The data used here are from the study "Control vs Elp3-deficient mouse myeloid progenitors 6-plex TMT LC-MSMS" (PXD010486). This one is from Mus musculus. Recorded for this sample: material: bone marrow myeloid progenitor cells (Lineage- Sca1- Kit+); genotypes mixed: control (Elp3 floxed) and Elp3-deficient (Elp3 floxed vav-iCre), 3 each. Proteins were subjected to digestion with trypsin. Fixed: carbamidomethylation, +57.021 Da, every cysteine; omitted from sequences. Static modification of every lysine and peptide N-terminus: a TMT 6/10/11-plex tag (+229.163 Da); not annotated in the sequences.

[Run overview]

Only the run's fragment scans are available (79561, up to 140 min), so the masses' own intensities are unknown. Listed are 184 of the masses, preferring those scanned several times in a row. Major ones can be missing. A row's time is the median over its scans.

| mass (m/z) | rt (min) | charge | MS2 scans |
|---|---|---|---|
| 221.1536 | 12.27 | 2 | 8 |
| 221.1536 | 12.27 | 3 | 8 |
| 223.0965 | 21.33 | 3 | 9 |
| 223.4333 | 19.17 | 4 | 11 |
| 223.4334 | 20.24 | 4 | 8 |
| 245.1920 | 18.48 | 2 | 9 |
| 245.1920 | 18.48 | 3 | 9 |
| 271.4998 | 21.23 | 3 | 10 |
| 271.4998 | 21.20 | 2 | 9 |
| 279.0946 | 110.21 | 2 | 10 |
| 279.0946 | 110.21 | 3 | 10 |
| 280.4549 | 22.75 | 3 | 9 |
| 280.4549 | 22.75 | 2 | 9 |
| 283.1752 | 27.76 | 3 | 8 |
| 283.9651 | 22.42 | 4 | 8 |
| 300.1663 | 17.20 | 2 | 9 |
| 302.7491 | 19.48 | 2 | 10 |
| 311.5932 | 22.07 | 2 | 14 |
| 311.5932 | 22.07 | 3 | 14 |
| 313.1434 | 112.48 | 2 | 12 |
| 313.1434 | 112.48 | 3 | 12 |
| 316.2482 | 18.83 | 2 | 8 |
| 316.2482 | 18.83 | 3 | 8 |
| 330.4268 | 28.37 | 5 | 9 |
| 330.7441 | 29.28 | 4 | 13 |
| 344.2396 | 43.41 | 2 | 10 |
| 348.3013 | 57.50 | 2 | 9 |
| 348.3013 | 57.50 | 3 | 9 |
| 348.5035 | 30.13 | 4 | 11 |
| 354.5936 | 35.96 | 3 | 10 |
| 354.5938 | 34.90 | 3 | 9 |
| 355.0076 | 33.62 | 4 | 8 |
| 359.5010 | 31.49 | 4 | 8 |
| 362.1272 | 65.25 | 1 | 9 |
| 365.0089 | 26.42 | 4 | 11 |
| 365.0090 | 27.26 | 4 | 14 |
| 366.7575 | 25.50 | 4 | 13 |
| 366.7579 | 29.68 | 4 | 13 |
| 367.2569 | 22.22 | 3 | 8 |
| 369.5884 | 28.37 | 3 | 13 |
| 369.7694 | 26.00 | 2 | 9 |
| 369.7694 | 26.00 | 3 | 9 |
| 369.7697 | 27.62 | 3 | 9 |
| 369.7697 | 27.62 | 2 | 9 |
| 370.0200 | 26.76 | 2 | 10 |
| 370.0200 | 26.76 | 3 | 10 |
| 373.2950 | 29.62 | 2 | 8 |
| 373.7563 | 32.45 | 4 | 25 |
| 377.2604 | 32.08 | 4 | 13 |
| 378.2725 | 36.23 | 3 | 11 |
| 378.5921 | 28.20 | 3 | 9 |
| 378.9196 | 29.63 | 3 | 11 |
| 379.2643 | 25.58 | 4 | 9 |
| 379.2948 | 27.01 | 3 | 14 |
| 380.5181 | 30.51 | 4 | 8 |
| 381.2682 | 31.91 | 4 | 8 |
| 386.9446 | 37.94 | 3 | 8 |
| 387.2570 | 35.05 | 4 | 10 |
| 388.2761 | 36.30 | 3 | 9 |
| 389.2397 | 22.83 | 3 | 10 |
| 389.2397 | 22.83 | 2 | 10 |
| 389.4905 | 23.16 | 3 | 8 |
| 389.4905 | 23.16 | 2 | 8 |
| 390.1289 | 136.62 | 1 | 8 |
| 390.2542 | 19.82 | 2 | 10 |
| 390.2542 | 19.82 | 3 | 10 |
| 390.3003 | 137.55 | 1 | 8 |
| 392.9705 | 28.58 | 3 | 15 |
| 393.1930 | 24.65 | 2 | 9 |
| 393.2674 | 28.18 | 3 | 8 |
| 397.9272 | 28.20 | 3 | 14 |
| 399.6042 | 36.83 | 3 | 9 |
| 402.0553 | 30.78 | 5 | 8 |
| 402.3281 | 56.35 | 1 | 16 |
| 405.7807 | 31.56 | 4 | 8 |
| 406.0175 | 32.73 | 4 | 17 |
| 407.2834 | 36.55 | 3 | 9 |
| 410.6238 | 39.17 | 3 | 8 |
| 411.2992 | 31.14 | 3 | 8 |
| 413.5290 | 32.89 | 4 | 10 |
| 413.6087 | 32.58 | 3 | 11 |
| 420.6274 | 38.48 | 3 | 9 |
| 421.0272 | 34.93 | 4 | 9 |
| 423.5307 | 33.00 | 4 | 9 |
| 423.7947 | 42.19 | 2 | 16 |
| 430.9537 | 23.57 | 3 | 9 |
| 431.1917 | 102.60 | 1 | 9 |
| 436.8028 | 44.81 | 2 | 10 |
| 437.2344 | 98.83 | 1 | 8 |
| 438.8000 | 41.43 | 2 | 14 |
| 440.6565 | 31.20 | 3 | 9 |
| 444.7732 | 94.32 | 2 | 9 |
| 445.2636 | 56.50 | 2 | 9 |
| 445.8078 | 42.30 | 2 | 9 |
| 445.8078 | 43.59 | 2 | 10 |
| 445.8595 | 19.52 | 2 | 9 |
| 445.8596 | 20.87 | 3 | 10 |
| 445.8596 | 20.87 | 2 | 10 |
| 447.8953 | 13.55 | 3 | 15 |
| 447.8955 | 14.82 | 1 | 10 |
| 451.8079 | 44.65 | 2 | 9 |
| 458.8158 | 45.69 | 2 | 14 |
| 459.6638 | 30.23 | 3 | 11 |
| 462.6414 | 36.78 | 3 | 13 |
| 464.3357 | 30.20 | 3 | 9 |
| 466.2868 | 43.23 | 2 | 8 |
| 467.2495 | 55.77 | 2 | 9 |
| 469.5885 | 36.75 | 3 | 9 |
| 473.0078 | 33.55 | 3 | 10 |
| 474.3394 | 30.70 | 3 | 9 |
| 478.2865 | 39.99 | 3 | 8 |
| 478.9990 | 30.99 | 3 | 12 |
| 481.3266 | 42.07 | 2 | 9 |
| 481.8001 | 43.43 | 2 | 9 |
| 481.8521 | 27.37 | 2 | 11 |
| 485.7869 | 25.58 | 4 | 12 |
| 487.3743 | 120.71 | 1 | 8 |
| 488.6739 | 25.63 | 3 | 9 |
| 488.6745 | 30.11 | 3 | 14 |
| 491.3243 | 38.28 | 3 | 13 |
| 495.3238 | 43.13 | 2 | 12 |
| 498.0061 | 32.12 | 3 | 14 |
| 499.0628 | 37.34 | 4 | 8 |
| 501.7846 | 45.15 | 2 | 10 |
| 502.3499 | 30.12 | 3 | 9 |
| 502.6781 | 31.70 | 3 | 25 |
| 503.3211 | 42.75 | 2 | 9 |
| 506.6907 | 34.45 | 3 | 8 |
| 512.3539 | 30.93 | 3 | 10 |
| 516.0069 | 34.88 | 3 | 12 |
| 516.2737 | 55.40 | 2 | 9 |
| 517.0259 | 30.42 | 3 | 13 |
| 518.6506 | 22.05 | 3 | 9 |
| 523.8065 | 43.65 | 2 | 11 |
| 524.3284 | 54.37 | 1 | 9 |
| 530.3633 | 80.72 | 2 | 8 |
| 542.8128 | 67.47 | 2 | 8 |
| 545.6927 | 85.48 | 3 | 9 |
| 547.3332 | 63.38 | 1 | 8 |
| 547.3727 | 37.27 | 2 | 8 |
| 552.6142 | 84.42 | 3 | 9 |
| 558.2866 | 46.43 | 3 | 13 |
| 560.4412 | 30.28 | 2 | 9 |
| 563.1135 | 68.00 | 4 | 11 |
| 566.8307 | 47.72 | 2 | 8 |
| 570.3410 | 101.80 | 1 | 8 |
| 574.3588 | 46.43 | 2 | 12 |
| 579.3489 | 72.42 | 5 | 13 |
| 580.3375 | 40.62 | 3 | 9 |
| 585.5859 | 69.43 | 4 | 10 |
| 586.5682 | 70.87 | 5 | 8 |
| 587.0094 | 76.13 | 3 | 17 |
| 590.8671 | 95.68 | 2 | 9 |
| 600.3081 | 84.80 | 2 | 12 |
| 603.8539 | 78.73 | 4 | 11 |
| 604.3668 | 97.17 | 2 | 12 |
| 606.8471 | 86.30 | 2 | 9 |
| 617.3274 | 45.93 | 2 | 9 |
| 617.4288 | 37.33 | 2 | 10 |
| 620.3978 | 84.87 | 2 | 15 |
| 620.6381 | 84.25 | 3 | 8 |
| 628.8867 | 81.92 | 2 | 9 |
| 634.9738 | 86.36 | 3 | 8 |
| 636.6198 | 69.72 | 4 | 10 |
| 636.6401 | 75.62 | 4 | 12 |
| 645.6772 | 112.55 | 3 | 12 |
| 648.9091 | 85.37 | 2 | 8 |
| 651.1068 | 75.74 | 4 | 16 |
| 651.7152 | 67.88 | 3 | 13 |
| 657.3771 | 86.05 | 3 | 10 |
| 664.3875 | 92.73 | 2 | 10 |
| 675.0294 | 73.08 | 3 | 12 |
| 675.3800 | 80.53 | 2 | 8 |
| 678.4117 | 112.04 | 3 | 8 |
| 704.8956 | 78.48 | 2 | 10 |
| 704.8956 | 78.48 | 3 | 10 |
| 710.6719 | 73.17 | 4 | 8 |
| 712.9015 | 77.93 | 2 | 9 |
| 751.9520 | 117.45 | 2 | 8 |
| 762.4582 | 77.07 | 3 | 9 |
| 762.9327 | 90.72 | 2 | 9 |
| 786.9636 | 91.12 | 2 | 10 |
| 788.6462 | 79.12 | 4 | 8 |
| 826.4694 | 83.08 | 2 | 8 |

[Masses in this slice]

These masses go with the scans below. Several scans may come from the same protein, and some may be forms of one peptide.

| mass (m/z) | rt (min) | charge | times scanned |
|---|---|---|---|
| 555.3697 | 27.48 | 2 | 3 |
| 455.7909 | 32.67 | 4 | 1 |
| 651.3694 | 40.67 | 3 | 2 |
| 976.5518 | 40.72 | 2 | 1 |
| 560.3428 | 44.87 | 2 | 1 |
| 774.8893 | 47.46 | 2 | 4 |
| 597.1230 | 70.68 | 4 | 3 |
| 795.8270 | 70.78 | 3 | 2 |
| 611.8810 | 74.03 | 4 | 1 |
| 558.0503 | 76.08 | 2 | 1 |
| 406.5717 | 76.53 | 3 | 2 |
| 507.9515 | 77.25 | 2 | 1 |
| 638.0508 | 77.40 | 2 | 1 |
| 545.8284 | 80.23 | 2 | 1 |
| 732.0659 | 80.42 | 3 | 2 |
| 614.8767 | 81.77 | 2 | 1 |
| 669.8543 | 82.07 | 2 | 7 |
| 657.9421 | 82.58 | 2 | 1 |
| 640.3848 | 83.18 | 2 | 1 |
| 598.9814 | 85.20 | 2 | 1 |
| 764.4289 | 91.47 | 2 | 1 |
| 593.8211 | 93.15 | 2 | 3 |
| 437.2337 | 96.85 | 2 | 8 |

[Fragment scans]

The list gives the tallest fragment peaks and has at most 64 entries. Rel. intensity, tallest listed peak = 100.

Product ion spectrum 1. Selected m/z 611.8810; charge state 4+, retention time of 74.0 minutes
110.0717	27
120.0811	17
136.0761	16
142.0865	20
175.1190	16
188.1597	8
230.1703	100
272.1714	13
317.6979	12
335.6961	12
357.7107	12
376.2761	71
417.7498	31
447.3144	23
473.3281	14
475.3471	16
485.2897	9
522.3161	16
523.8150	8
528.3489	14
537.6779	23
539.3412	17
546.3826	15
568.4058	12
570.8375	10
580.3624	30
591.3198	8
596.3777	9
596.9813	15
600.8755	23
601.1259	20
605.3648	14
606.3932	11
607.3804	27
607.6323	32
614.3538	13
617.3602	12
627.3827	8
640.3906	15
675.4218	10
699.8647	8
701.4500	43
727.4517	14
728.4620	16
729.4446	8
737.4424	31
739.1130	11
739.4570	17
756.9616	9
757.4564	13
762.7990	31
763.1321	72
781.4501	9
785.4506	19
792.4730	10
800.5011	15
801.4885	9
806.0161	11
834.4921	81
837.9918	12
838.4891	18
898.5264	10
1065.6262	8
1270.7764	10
Peak assignments: 376.28 (y1+ +K); 539.34 (y2+ +Y); 640.39 (y3+ +T); 737.44 (y4+ +P); 834.49 (y5+ +P); 417.75 (y5++); 596.38 (y6++ +K); 701.45 (y8++ +PL); 317.70 (b3++ +TFR); 522.32 (b7++); 570.84 (b8++ +P); 627.38 (b9++ +L); 806.02 (b10++ +K); 537.68 (b10+++); 756.96 (y9-NH3++); 617.36 (b3-NH3+); 357.71 (b4-NH3++); 785.45 (b5-NH3+); 898.53 (b6-NH3+); 606.39 (a3+); 607.38 (p-H2O++++); 607.63 (p-NH3++++); 568.41 (internal PLK); 120.08 (immonium F); 136.08 (immonium Y); 230.17 (whole tag); 757.46 (y9-NH3++ iso1)
Best match: TFRPAIQPLKPPTYK [very high, 99%]

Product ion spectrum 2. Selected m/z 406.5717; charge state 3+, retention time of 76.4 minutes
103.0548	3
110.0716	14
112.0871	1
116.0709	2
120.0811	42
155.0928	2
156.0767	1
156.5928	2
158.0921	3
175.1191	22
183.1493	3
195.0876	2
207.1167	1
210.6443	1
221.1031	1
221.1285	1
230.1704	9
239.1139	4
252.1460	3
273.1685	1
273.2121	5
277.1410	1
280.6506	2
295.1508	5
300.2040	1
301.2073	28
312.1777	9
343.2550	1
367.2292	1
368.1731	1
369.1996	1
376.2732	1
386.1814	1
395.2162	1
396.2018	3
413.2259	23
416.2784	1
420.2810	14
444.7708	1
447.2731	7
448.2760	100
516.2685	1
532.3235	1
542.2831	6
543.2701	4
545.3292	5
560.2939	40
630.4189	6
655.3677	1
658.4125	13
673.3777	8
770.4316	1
Peak assignments: 175.12 (y1+ +R); 312.18 (y2+ +H); 156.59 (y2++); 413.23 (y3+ +T); 207.12 (y3++); 560.29 (y4+ +F); 280.65 (y4++); 673.38 (y5+ +L); 770.43 (y6+ +P); 301.21 (b1+ +A); 448.28 (b2+ +F); 545.33 (b3+ +P); 658.41 (b4+ +L); 158.09 (y1-NH3+); 295.15 (y2-NH3+); 395.22 (y3-H2O+); 396.20 (y3-NH3+); 542.28 (y4-H2O+); 543.27 (y4-NH3+); 655.37 (y5-H2O+); 273.21 (a1+); 420.28 (a2+); 630.42 (a4+); 221.10 (internal TH-H2O); 239.11 (internal TH); 368.17 (internal FTH-H2O); 386.18 (internal FTH); 110.07 (immonium H); 112.09 (immonium R-NH3); 120.08 (immonium F); 230.17 (whole tag)
Best match: AFPLFTHR [very high, 99%]

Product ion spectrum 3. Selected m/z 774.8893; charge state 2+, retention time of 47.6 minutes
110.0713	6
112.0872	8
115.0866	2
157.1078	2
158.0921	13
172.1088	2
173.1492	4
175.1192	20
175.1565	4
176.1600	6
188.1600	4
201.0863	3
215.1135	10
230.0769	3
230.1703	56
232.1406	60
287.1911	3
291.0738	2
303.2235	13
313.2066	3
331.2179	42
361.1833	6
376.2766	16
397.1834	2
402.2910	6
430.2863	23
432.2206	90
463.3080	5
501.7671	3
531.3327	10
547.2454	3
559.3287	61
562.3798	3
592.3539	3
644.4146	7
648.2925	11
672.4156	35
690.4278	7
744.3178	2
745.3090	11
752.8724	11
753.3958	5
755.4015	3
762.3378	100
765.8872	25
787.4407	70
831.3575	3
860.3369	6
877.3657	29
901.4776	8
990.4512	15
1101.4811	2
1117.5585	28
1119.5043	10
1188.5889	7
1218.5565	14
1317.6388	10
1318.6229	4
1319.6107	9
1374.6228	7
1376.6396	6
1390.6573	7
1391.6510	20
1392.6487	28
Peak assignments: 175.12 (y1+ +R); 232.14 (y2+ +G); 361.18 (y3+ +E); 432.22 (y4+ +A); 547.25 (y5+ +D); 648.29 (y6+ +T); 762.34 (y7+ +N); 877.37 (y8+ +N[Deamidated]); 990.45 (y9+ +I); 1218.56 (y11+ +VE); 331.22 (b1+ +T); 430.29 (b2+ +V); 559.33 (b3+ +E); 672.42 (b4+ +I); 787.44 (b5+ +N[Deamidated]); 901.48 (b6+ +N); 1117.56 (b8+ +TD); 1188.59 (b9+ +A); 1317.64 (b10+ +E); 157.11 (y1-H2O+); 158.09 (y1-NH3+); 215.11 (y2-NH3+); 745.31 (y7-NH3+); 860.34 (y8-NH3+); 1101.48 (y10-H2O+); 303.22 (a1+); 402.29 (a2+); 531.33 (a3+); 644.41 (a4+); 765.89 (p-H2O++); 201.09 (internal AE); 230.08 (internal N[Deamidated]N); 112.09 (immonium R-NH3); 230.17 (whole tag)
Best match: TVEIN[Deamidated]NTDAEGR [very high, 99%]

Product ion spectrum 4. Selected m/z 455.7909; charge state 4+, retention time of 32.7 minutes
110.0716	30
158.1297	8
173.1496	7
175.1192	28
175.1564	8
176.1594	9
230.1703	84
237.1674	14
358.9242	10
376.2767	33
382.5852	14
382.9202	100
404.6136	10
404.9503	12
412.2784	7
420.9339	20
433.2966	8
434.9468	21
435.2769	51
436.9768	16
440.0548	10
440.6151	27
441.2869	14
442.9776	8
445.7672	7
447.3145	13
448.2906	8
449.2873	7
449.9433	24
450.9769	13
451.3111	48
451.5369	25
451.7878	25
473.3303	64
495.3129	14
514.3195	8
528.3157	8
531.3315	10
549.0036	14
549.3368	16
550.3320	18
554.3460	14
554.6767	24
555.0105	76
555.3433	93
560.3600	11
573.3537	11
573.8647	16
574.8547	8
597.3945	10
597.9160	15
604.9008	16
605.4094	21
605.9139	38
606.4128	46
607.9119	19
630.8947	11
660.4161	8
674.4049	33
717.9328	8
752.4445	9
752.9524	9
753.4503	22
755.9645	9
Peak assignments: 376.28 (y1+ +K); 473.33 (y2+ +P); 237.17 (y2++); 560.36 (y3+ +S); 674.40 (y4+ +N); 573.86 (b4++); 382.92 (b4+++); 630.89 (b5++ +N); 420.93 (b5+++); 449.94 (b6+++ +S); 451.54 (p-NH3++++); 230.17 (whole tag); 451.79 (p-NH3++++ iso1)
Best match: KKSDNSPK [high, 90%]

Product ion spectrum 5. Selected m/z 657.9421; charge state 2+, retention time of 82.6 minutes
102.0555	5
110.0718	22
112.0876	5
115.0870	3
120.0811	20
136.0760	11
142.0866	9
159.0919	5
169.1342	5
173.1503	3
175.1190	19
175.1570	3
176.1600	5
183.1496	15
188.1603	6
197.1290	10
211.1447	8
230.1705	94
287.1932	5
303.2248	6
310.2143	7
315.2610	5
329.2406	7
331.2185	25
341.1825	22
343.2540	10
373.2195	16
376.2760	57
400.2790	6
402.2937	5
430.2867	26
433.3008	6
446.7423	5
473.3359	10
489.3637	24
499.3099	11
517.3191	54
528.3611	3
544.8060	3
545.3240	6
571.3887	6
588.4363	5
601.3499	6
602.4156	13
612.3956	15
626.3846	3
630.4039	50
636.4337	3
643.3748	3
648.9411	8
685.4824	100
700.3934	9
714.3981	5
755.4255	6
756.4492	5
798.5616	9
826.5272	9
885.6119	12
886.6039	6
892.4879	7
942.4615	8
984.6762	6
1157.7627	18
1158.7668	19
Peak assignments: 376.28 (y1+ +K); 489.36 (y2+ +L); 588.44 (y3+ +V); 685.48 (y4+ +P); 798.56 (y5+ +I); 984.68 (y7+ +VS); 331.22 (b1+ +T); 430.29 (b2+ +V); 517.32 (b3+ +S); 630.40 (b4+ +I); 826.53 (b6+ +PV); 499.31 (b3-H2O+); 612.40 (b4-H2O+); 303.22 (a1+); 402.29 (a2+); 648.94 (p-H2O++); 169.13 (internal PV-CO); 183.15 (internal IP-CO); 197.13 (internal PV); 211.14 (internal IP); 310.21 (internal IPV); 230.17 (whole tag)
Best match: TVSIPVLK [very high, 99%]

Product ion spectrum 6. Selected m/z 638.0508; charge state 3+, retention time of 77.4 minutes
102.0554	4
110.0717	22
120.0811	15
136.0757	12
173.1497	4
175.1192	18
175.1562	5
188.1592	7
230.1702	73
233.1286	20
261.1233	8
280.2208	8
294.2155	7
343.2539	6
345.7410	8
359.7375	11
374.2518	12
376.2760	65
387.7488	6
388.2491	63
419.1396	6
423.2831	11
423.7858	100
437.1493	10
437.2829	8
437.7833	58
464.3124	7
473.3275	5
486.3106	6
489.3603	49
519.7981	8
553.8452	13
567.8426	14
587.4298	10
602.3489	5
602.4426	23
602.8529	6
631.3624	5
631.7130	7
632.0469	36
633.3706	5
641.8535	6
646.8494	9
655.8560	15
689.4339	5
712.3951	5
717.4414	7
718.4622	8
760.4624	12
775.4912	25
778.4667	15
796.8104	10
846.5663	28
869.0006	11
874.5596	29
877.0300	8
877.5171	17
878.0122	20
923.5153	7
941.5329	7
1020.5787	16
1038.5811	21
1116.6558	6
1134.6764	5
Peak assignments: none made
Best match: no confident match

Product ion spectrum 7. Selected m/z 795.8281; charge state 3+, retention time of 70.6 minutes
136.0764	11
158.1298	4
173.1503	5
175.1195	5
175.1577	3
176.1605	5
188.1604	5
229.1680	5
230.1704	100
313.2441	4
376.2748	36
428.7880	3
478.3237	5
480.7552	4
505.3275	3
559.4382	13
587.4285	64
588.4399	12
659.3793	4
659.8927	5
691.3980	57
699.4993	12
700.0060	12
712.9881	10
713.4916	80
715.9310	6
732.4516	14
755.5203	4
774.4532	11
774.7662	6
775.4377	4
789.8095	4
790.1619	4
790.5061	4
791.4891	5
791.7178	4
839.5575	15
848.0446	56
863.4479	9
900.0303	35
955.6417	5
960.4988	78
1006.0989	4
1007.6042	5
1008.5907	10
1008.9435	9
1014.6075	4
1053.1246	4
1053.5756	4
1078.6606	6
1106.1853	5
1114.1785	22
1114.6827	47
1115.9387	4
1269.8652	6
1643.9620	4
Peak assignments: 376.27 (y1+ +K); 505.33 (y2+ +E); 691.40 (y3+ +W); 863.45 (y5+ +GD); 960.50 (y6+ +P); 480.76 (y6++); 659.38 (y7++ +K); 715.93 (y8++ +L); 900.03 (y12++); 587.43 (b1+ +K); 755.52 (b3+ +PA); 428.79 (b4++ +T); 955.64 (b5+ +V); 478.32 (b5++); 713.49 (b7++ +LK); 848.04 (b10++ +PGD); 559.44 (a1+); 790.16 (p-NH3+++); 839.56 (internal PATVLK); 230.17 (whole tag)
Best match: KPATVLKPGDWEK [very high, 99%]

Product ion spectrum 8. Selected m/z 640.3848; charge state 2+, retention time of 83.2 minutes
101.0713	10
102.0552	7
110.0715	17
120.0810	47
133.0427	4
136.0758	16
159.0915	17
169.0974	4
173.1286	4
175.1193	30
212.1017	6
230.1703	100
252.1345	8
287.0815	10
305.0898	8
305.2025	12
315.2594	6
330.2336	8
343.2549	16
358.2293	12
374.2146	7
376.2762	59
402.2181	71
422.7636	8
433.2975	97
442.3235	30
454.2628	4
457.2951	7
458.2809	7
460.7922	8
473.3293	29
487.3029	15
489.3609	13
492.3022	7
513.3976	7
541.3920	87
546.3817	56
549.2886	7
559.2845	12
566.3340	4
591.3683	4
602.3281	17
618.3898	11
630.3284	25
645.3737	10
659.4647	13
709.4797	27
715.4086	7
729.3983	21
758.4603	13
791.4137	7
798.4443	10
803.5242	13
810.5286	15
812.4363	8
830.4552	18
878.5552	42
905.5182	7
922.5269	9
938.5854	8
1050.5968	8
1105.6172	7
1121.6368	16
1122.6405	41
Peak assignments: 175.12 (y1+ +R); 922.53 (y8+); 358.23 (b1+ +Q); 457.30 (b2+ +V); 645.37 (b4+ +ST); 758.46 (b5+ +I); 905.52 (b6+ +F); 330.23 (a1+); 101.07 (immonium Q); 120.08 (immonium F); 230.17 (whole tag)
Best match: QVSTIFSLR [high, 90%]

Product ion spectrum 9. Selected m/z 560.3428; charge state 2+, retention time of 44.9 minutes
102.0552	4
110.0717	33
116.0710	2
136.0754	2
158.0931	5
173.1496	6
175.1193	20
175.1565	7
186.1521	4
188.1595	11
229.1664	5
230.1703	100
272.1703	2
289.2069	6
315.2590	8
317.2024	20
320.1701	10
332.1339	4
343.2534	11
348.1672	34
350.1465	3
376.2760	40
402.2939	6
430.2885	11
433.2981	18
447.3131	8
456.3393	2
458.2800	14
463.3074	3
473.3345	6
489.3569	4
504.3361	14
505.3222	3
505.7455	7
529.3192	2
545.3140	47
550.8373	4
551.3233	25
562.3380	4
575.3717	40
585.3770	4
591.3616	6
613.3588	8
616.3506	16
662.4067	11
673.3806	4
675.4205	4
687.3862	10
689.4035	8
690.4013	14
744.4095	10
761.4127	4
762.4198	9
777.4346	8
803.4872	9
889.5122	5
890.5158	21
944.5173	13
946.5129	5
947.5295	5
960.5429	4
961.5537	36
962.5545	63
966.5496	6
Peak assignments: 376.28 (y1+ +K); 433.30 (y2+ +G); 504.34 (y3+ +A); 575.37 (y4+ +A); 690.40 (y5+ +D); 803.49 (y6+ +L); 317.20 (b1+ +S); 430.29 (b2+ +L); 545.31 (b3+ +D); 616.35 (b4+ +A); 687.39 (b5+ +A); 744.41 (b6+ +G); 289.21 (a1+); 402.29 (a2+); 230.17 (whole tag)
Best match: SLDAAGK [very high, 99%]

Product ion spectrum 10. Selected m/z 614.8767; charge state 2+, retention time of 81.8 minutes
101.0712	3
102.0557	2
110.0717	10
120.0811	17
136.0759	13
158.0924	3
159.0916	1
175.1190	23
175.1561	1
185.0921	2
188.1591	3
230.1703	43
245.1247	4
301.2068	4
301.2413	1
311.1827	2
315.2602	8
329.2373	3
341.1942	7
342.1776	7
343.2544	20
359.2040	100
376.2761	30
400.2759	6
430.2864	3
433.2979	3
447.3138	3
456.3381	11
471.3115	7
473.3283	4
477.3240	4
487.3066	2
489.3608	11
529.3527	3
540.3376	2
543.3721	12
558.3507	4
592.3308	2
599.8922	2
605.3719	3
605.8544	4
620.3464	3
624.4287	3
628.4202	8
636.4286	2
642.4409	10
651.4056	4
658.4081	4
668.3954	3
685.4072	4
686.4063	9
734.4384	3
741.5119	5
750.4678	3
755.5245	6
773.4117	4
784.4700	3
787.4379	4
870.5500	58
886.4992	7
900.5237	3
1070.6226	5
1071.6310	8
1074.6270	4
Peak assignments: 175.12 (y1+ +R); 359.20 (y3+ +PS); 773.41 (y7+); 886.50 (y8+ +I); 343.25 (b1+ +L); 456.34 (b2+ +I); 543.37 (b3+ +S); 642.44 (b4+ +V); 755.52 (b5+ +I); 870.55 (b6+ +D); 158.09 (y1-NH3+); 245.12 (y2-NH3+); 341.19 (y3-H2O+); 342.18 (y3-NH3+); 624.43 (b4-H2O+); 315.26 (a1+); 185.09 (internal PS); 230.17 (whole tag)
Best match: LISVIDPSR [very high, 99%]

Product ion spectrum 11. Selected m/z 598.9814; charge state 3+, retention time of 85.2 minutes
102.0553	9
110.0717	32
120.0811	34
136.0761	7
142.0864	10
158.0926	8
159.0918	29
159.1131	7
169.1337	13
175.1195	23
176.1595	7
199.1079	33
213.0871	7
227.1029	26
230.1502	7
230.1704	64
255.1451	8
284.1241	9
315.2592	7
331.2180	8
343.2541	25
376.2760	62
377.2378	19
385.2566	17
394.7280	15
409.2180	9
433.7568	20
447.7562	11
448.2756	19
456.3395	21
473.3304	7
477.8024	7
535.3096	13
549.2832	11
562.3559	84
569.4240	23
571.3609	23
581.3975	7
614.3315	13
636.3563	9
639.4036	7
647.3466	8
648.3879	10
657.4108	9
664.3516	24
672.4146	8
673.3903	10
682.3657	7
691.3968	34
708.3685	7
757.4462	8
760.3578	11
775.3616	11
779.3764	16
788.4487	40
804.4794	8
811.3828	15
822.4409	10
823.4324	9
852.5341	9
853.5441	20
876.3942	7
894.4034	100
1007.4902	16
Peak assignments: 376.28 (y1+ +K); 562.36 (y2+ +W); 691.40 (y3+ +E); 788.45 (y4+ +P); 394.73 (y4++); 377.24 (b1+ +F); 448.28 (b2+ +A); 535.31 (b3+ +S); 664.35 (b4+ +E); 779.38 (b5+ +N[Deamidated]); 894.40 (b6+ +D); 1007.49 (b7+ +L); 673.39 (y3-H2O+); 876.39 (b6-H2O+); 636.36 (a4+); 199.11 (internal PE-CO); 227.10 (internal PE); 102.06 (immonium E); 120.08 (immonium F); 159.09 (immonium W); 230.17 (whole tag)
Best match: FASEN[Deamidated]DLPEWK [very high, 99%]

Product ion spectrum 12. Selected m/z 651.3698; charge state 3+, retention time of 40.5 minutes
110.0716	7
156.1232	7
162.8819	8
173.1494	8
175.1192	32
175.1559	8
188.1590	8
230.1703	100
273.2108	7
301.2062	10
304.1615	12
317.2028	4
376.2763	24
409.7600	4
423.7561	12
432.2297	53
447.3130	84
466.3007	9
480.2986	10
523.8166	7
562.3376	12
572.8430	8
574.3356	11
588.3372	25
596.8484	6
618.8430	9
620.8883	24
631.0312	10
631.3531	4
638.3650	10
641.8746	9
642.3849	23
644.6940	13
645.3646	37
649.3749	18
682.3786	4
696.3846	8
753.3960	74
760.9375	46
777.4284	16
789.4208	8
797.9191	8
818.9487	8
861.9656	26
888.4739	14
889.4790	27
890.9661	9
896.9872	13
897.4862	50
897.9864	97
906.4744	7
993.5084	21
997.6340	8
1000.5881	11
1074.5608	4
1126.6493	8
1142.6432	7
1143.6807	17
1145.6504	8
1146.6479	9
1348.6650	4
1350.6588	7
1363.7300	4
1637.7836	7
Peak assignments: 376.28 (y1+ +K); 447.31 (y2+ +A); 562.34 (y3+ +D); 649.37 (y4+ +S); 777.43 (y5+ +Q); 906.47 (y6+ +E); 993.51 (y7+ +S); 760.94 (y10++ +GKI); 317.20 (b1+ +S); 432.23 (b2+ +D); 423.76 (b4++ +GK); 480.30 (b5++ +I); 523.82 (b6++ +S); 588.34 (b7++ +E); 753.40 (b10++ +QSD); 645.36 (p-H2O+++); 230.17 (whole tag)
Best match: SDGKISEQSDAK [very high, 99%]

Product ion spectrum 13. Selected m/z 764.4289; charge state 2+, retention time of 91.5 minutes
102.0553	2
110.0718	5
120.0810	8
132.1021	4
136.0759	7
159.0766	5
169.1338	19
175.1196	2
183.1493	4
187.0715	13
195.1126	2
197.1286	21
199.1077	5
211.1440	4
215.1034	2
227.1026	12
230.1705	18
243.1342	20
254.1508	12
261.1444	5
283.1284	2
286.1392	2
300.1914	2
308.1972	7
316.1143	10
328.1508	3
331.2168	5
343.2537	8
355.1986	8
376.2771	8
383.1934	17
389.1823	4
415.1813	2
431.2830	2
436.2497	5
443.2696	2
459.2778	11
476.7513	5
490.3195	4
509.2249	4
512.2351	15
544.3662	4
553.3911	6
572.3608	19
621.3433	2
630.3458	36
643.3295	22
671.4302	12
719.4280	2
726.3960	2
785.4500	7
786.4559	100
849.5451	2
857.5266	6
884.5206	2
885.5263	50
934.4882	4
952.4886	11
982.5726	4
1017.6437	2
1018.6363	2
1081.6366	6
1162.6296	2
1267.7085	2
Peak assignments: 132.10 (y1+ +L); 261.14 (y2+ +E); 643.33 (y6+); 331.22 (b1+ +T); 459.28 (b3+ +GA); 572.36 (b4+ +I); 671.43 (b5+ +V); 786.46 (b6+ +D); 885.53 (b7+ +V); 982.57 (b8+ +P); 1081.64 (b9+ +V); 1267.71 (b11+ +GE); 243.13 (y2-H2O+); 431.28 (a3+); 544.37 (a4+); 857.53 (a7+); 159.08 (internal GE-CO); 169.13 (internal VP-CO); 187.07 (internal GE); 197.13 (internal VP); 215.10 (internal VD); 254.15 (internal PVG); 286.14 (internal VGE); 316.11 (internal GEE); 383.19 (internal PVGE); 415.18 (internal VGEE); 512.24 (internal PVGEE); 102.06 (immonium E); 230.17 (whole tag)
Best match: TGAIVDVPVGEEL [very high, 99%]

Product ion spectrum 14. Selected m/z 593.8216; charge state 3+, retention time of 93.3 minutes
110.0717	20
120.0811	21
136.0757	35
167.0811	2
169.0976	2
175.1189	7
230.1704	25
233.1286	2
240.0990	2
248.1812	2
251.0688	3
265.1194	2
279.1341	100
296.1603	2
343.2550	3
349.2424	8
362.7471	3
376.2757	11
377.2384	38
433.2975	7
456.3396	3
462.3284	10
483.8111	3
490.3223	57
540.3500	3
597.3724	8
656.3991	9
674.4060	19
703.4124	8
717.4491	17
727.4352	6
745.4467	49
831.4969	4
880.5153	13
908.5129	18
Peak assignments: none made
Best match: no peptide assigned

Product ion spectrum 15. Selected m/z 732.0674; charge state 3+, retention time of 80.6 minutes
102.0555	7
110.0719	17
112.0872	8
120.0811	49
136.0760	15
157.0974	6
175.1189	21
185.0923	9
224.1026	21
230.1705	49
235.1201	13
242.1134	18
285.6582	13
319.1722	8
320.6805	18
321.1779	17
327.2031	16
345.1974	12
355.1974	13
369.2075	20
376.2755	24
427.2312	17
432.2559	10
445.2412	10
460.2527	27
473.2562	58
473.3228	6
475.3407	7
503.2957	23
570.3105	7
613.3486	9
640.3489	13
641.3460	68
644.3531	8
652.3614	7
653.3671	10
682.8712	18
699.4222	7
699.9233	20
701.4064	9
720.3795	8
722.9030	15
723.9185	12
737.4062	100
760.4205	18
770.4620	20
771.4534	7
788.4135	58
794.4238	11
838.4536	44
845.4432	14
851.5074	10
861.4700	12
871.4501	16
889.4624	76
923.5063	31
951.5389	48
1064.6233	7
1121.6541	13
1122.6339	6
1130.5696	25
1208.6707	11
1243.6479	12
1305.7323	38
Peak assignments: 175.12 (y1+ +R); 319.17 (y3+ +GS); 432.26 (y4+ +L); 503.30 (y5+ +A); 640.35 (y6+ +H); 320.68 (y6++); 737.41 (y7+ +P); 369.21 (y7++); 838.45 (y8+ +T); 951.54 (y9+ +L); 1064.62 (y10+ +I); 1208.67 (y12+ +SG); 1305.73 (y13+ +P); 653.37 (y13++); 861.47 (y17++); 345.20 (b1+ +D); 473.26 (b2+ +Q); 570.31 (b3+ +P); 641.35 (b4+ +A); 788.41 (b5+ +F); 889.46 (b6+ +T); 1130.57 (b9+ +PSG); 1243.65 (b10+ +I); 720.38 (y7-NH3+); 871.45 (b6-H2O+); 613.35 (a4+); 760.42 (a5+); 157.10 (internal PS-CO); 185.09 (internal PS); 224.10 (internal PSG-H2O); 235.12 (internal PH); 242.11 (internal PSG); 355.20 (internal PSGI); 110.07 (immonium H); 112.09 (immonium R-NH3); 120.08 (immonium F); 230.17 (whole tag)
Best match: DQPAFTPSGILTPHALGSR [very high, 99%]

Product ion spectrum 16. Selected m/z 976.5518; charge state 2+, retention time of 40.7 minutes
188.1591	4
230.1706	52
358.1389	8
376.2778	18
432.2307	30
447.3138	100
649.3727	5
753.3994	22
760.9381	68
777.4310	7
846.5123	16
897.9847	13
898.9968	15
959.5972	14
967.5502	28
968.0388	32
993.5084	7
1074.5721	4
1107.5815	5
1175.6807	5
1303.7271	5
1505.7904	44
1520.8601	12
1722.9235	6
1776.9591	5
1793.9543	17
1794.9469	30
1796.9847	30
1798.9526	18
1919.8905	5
Same neutral mass as scan 12, at another charge and at about the same time. Shared peaks include that scan's b2+, b10++, y1+, y2+, y4+, y5+, y7+ and y10++.
Peak assignments: 376.28 (y1+ +K); 447.31 (y2+ +A); 649.37 (y4+ +SD); 777.43 (y5+ +Q); 993.51 (y7+ +SE); 1520.86 (y10+ +GKI); 760.94 (y10++); 432.23 (b2+ +SD); 846.51 (b4+ +GK); 959.60 (b5+ +I); 1175.68 (b7+ +SE); 1303.73 (b8+ +Q); 1505.79 (b10+ +SD); 753.40 (b10++); 967.55 (p-H2O++); 968.04 (p-NH3++); 230.17 (whole tag)
Best match: SDGKISEQSDAK [very high, 99%]

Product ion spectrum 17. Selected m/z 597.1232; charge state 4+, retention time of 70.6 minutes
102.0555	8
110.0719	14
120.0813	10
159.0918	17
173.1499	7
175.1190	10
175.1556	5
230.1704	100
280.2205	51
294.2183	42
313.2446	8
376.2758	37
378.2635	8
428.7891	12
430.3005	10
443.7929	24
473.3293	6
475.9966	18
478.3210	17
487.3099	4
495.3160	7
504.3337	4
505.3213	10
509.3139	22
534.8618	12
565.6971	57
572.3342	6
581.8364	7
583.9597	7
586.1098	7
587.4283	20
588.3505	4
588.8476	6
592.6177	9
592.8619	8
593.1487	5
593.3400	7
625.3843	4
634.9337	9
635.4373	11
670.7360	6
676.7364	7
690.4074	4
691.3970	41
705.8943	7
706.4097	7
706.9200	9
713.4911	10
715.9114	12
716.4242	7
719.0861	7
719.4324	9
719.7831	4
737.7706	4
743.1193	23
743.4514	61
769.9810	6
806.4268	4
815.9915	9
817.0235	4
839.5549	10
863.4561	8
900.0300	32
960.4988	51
Same neutral mass as scan 7, at another charge and at about the same time. The peaks in common include that scan's b5++, b7++, y1+, y2+, y3+, y5+, y6+ and y12++.
Peak assignments: 376.28 (y1+ +K); 505.32 (y2+ +E); 691.40 (y3+ +W); 806.43 (y4+ +D); 863.46 (y5+ +G); 960.50 (y6+ +P); 815.99 (y10++); 900.03 (y12++ +PA); 587.43 (b1+ +K); 294.22 (b1++); 378.26 (b3++ +PA); 428.79 (b4++ +T); 478.32 (b5++ +V); 534.86 (b6++ +L); 713.49 (b7++ +K); 476.00 (b7+++); 565.70 (b10+++ +PGD); 670.74 (b12+++ +WE); 487.31 (y2-H2O+); 706.92 (y8-H2O++); 592.62 (p-H2O++++); 592.86 (p-NH3++++); 839.55 (internal PATVLK); 102.06 (immonium E); 159.09 (immonium W); 230.17 (whole tag)
Best match: KPATVLKPGDWEK [very high, 99%]

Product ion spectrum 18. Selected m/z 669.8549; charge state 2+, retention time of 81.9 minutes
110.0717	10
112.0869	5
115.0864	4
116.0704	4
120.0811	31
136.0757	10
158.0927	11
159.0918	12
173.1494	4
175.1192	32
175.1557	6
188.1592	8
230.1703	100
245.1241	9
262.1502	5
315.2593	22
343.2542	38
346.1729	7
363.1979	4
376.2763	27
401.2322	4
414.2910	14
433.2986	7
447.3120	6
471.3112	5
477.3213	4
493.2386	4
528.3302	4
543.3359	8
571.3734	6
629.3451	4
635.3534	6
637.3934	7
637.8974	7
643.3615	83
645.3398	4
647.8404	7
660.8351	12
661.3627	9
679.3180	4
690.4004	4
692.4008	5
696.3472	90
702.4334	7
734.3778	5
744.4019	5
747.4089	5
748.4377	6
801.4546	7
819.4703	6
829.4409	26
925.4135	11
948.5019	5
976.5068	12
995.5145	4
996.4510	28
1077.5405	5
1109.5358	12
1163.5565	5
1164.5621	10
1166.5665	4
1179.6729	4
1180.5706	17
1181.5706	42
Peak assignments: 175.12 (y1+ +R); 262.15 (y2+ +S); 363.20 (y3+ +T); 696.35 (y5+ +WF); 925.41 (y8+ +GGD); 996.45 (y9+ +A); 343.25 (b1+ +L); 414.29 (b2+ +A); 471.31 (b3+ +G); 528.33 (b4+ +G); 643.36 (b5+ +D); 829.44 (b6+ +W); 976.51 (b7+ +F); 158.09 (y1-NH3+); 245.12 (y2-NH3+); 346.17 (y3-NH3+); 493.24 (y4-NH3+); 679.32 (y5-NH3+); 315.26 (a1+); 112.09 (immonium R-NH3); 120.08 (immonium F); 159.09 (immonium W); 230.17 (whole tag)
Best match: LAGGDWFTSR [very high, 99%]

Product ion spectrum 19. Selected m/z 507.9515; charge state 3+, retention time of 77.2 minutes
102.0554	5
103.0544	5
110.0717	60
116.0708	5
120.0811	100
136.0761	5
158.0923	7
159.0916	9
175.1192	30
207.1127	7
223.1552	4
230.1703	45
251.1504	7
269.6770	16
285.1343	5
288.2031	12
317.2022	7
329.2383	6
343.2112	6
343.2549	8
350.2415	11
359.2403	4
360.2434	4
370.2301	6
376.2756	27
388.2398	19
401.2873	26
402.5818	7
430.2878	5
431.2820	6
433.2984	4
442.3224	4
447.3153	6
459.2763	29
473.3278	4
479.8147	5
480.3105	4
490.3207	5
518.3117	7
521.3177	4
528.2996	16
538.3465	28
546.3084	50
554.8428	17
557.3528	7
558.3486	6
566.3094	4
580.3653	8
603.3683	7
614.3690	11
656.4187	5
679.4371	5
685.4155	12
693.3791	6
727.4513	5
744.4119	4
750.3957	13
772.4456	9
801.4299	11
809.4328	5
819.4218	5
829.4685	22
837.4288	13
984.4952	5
Peak assignments: 175.12 (y1+ +R); 288.20 (y2+ +I); 401.29 (y3+ +L); 538.35 (y4+ +H); 269.68 (y4++); 685.42 (y5+ +F); 343.21 (y5++); 772.45 (y6+ +S); 829.47 (y7+ +G); 317.20 (b1+ +S); 388.24 (b2+ +A); 459.28 (b3+ +A); 546.31 (b4+ +S); 693.38 (b5+ +F); 750.40 (b6+ +G); 837.43 (b7+ +S); 984.50 (b8+ +F); 158.09 (y1-NH3+); 521.32 (y4-NH3+); 370.23 (b2-H2O+); 528.30 (b4-H2O+); 819.42 (b7-H2O+); 360.24 (a2+); 431.28 (a3+); 518.31 (a4+); 809.43 (a7+); 223.16 (internal HL-CO); 251.15 (internal HL); 285.13 (internal FH); 110.07 (immonium H); 120.08 (immonium F); 230.17 (whole tag)
Best match: SAASFGSFHLIR [very high, 99%]

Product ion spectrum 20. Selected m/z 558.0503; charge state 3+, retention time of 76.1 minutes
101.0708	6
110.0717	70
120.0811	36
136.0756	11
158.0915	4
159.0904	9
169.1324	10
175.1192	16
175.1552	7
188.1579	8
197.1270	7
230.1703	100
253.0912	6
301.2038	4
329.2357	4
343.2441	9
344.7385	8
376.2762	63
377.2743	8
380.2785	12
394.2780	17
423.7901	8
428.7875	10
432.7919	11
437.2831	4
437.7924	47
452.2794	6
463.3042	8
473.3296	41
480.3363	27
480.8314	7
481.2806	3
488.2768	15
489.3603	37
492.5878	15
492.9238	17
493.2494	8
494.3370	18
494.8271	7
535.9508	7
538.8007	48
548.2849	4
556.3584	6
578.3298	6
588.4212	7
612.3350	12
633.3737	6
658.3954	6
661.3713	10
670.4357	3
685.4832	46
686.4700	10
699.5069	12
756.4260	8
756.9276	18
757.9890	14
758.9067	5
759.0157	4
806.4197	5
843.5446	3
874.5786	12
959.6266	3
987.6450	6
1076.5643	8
Relative to scan 5, the neutral mass is about 357.26 Da heavier. Recurring here: that scan's y1+, y2+ and y4+. Shifted by that mass: scan 5's b3+ to 874.58 (b4+ here).
Peak assignments: 376.28 (y1+ +K); 489.36 (y2+ +L); 588.42 (y3+ +V); 685.48 (y4+ +P); 343.24 (y4++); 344.74 (b2++ +KT); 394.28 (b3++ +V); 874.58 (b4+ +S); 437.79 (b4++); 494.34 (b5++ +I); 428.79 (b4-H2O++); 230.17 (whole tag)
Best match: KTVSIPVLK [very high, 99%]

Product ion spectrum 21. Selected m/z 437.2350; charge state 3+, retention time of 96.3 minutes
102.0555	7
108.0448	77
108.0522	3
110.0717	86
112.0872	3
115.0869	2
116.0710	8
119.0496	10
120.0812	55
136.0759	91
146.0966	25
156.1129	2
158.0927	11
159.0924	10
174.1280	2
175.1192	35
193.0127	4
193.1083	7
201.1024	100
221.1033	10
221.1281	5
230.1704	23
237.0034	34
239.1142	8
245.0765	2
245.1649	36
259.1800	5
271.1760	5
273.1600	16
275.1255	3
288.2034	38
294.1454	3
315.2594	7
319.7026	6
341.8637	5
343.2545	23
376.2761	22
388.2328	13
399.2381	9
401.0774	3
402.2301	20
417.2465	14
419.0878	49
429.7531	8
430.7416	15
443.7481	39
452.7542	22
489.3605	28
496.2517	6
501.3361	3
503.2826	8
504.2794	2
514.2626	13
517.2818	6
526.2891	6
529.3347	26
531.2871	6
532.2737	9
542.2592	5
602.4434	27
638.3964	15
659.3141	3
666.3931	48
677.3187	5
Peak assignments: none made
Best match: no reliable match

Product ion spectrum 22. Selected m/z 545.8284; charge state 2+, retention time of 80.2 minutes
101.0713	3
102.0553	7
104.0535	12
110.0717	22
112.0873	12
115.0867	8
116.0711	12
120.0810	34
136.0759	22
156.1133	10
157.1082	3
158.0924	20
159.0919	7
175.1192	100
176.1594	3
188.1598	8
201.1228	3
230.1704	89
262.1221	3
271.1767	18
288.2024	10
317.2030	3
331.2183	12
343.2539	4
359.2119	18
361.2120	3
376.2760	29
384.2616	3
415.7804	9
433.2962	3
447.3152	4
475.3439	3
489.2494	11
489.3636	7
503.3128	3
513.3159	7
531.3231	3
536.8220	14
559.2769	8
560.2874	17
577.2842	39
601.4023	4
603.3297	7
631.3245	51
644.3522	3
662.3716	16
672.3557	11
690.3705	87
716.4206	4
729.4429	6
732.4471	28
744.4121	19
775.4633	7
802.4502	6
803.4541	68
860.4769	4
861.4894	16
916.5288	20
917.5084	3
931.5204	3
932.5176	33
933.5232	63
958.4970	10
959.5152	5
Peak assignments: 175.12 (y1+ +R); 288.20 (y2+ +L); 601.40 (y5+ +SLL); 732.45 (y6+ +M); 359.21 (b1+ +Q[Deamidated]); 577.28 (b3+ +MS); 690.37 (b4+ +L); 803.45 (b5+ +L); 916.53 (b6+ +L); 157.11 (y1-H2O+); 158.09 (y1-NH3+); 271.18 (y2-NH3+); 384.26 (y3-NH3+); 559.28 (b3-H2O+); 672.36 (b4-H2O+); 331.22 (a1+); 662.37 (a4+); 536.82 (p-H2O++); 201.12 (internal SL); 104.05 (immonium M); 112.09 (immonium R-NH3); 230.17 (whole tag)
Best match: Q[Deamidated]MSLLLR [very high, 99%]

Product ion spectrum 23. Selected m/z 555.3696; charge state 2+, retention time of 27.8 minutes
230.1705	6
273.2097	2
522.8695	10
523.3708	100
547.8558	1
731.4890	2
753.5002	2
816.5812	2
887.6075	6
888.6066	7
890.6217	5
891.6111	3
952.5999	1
Peak assignments: none made
Best match: no reliable match

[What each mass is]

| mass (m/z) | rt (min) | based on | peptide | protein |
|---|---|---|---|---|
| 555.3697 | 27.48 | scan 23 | unknown | - |
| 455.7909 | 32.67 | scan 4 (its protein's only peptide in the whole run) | KKSDNSPK | Plek (rests on one peptide) |
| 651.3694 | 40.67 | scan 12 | SDGKISEQSDAK | Atp5f1a |
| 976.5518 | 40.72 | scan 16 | SDGKISEQSDAK | Atp5f1a |
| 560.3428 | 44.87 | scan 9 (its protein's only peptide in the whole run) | SLDAAGK | Samhd1 (rests on one peptide) |
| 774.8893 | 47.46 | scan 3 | TVEIN[Deamidated]NTDAEGR | Npepl1 |
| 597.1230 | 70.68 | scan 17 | KPATVLKPGDWEK | Xrn2 |
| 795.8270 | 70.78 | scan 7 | KPATVLKPGDWEK | Xrn2 |
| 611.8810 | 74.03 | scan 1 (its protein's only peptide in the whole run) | TFRPAIQPLKPPTYK | Mrps22 (rests on one peptide) |
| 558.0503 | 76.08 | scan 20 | KTVSIPVLK | Trmt5 |
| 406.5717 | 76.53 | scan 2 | AFPLFTHR | Npepl1 |
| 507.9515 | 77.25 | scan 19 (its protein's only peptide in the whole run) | SAASFGSFHLIR | Rfx2 (or a close relative) (rests on one peptide) |
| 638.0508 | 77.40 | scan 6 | unknown | - |
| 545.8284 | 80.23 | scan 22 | Q[Deamidated]MSLLLR | Atp5f1a |
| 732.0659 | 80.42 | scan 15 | DQPAFTPSGILTPHALGSR | Xrn2 |
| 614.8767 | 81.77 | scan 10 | LISVIDPSR | Card9 |
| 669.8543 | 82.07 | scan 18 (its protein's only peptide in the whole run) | LAGGDWFTSR | Ppp2r1a (rests on one peptide) |
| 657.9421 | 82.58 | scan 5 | TVSIPVLK | Trmt5 |
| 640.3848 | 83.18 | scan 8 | QVSTIFSLR | Card9 |
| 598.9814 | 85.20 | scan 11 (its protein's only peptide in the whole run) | FASEN[Deamidated]DLPEWK | Ranbp1 (rests on one peptide) |
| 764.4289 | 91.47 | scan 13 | TGAIVDVPVGEEL | Atp5f1a |
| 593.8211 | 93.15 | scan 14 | unknown | - |
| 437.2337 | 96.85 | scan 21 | unknown | - |

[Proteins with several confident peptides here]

- Scans 2 and 3: 2 peptides of Probable aminopeptidase NPEPL1 (Npepl1, Q6NSR8). These scans cover residues 130-137 and 335-346 of its 524 residues.
- Scans 5 and 20: 2 peptides of tRNA (guanine(37)-N(1))-methyltransferase (Trmt5, Q9D0C4). These scans cover residues 85-93 of its 501 residues.
- Scans 7, 15 and 17: 2 peptides of 5'-3' exoribonuclease 2 (Xrn2, Q9DBR1). These scans cover residues 428-446 and 776-788 of its 951 residues.
- Scans 8 and 10: 2 peptides of Caspase recruitment domain-containing protein 9 (Card9, A2AIV8). These scans cover residues 21-29 and 297-305 of its 536 residues.
- Scans 12, 13, 16 and 22: 3 peptides of ATP synthase F(1) complex subunit alpha, mitochondrial (Atp5f1a, Q03265). These scans cover residues 134-146, 323-329 and 528-539 of its 553 residues.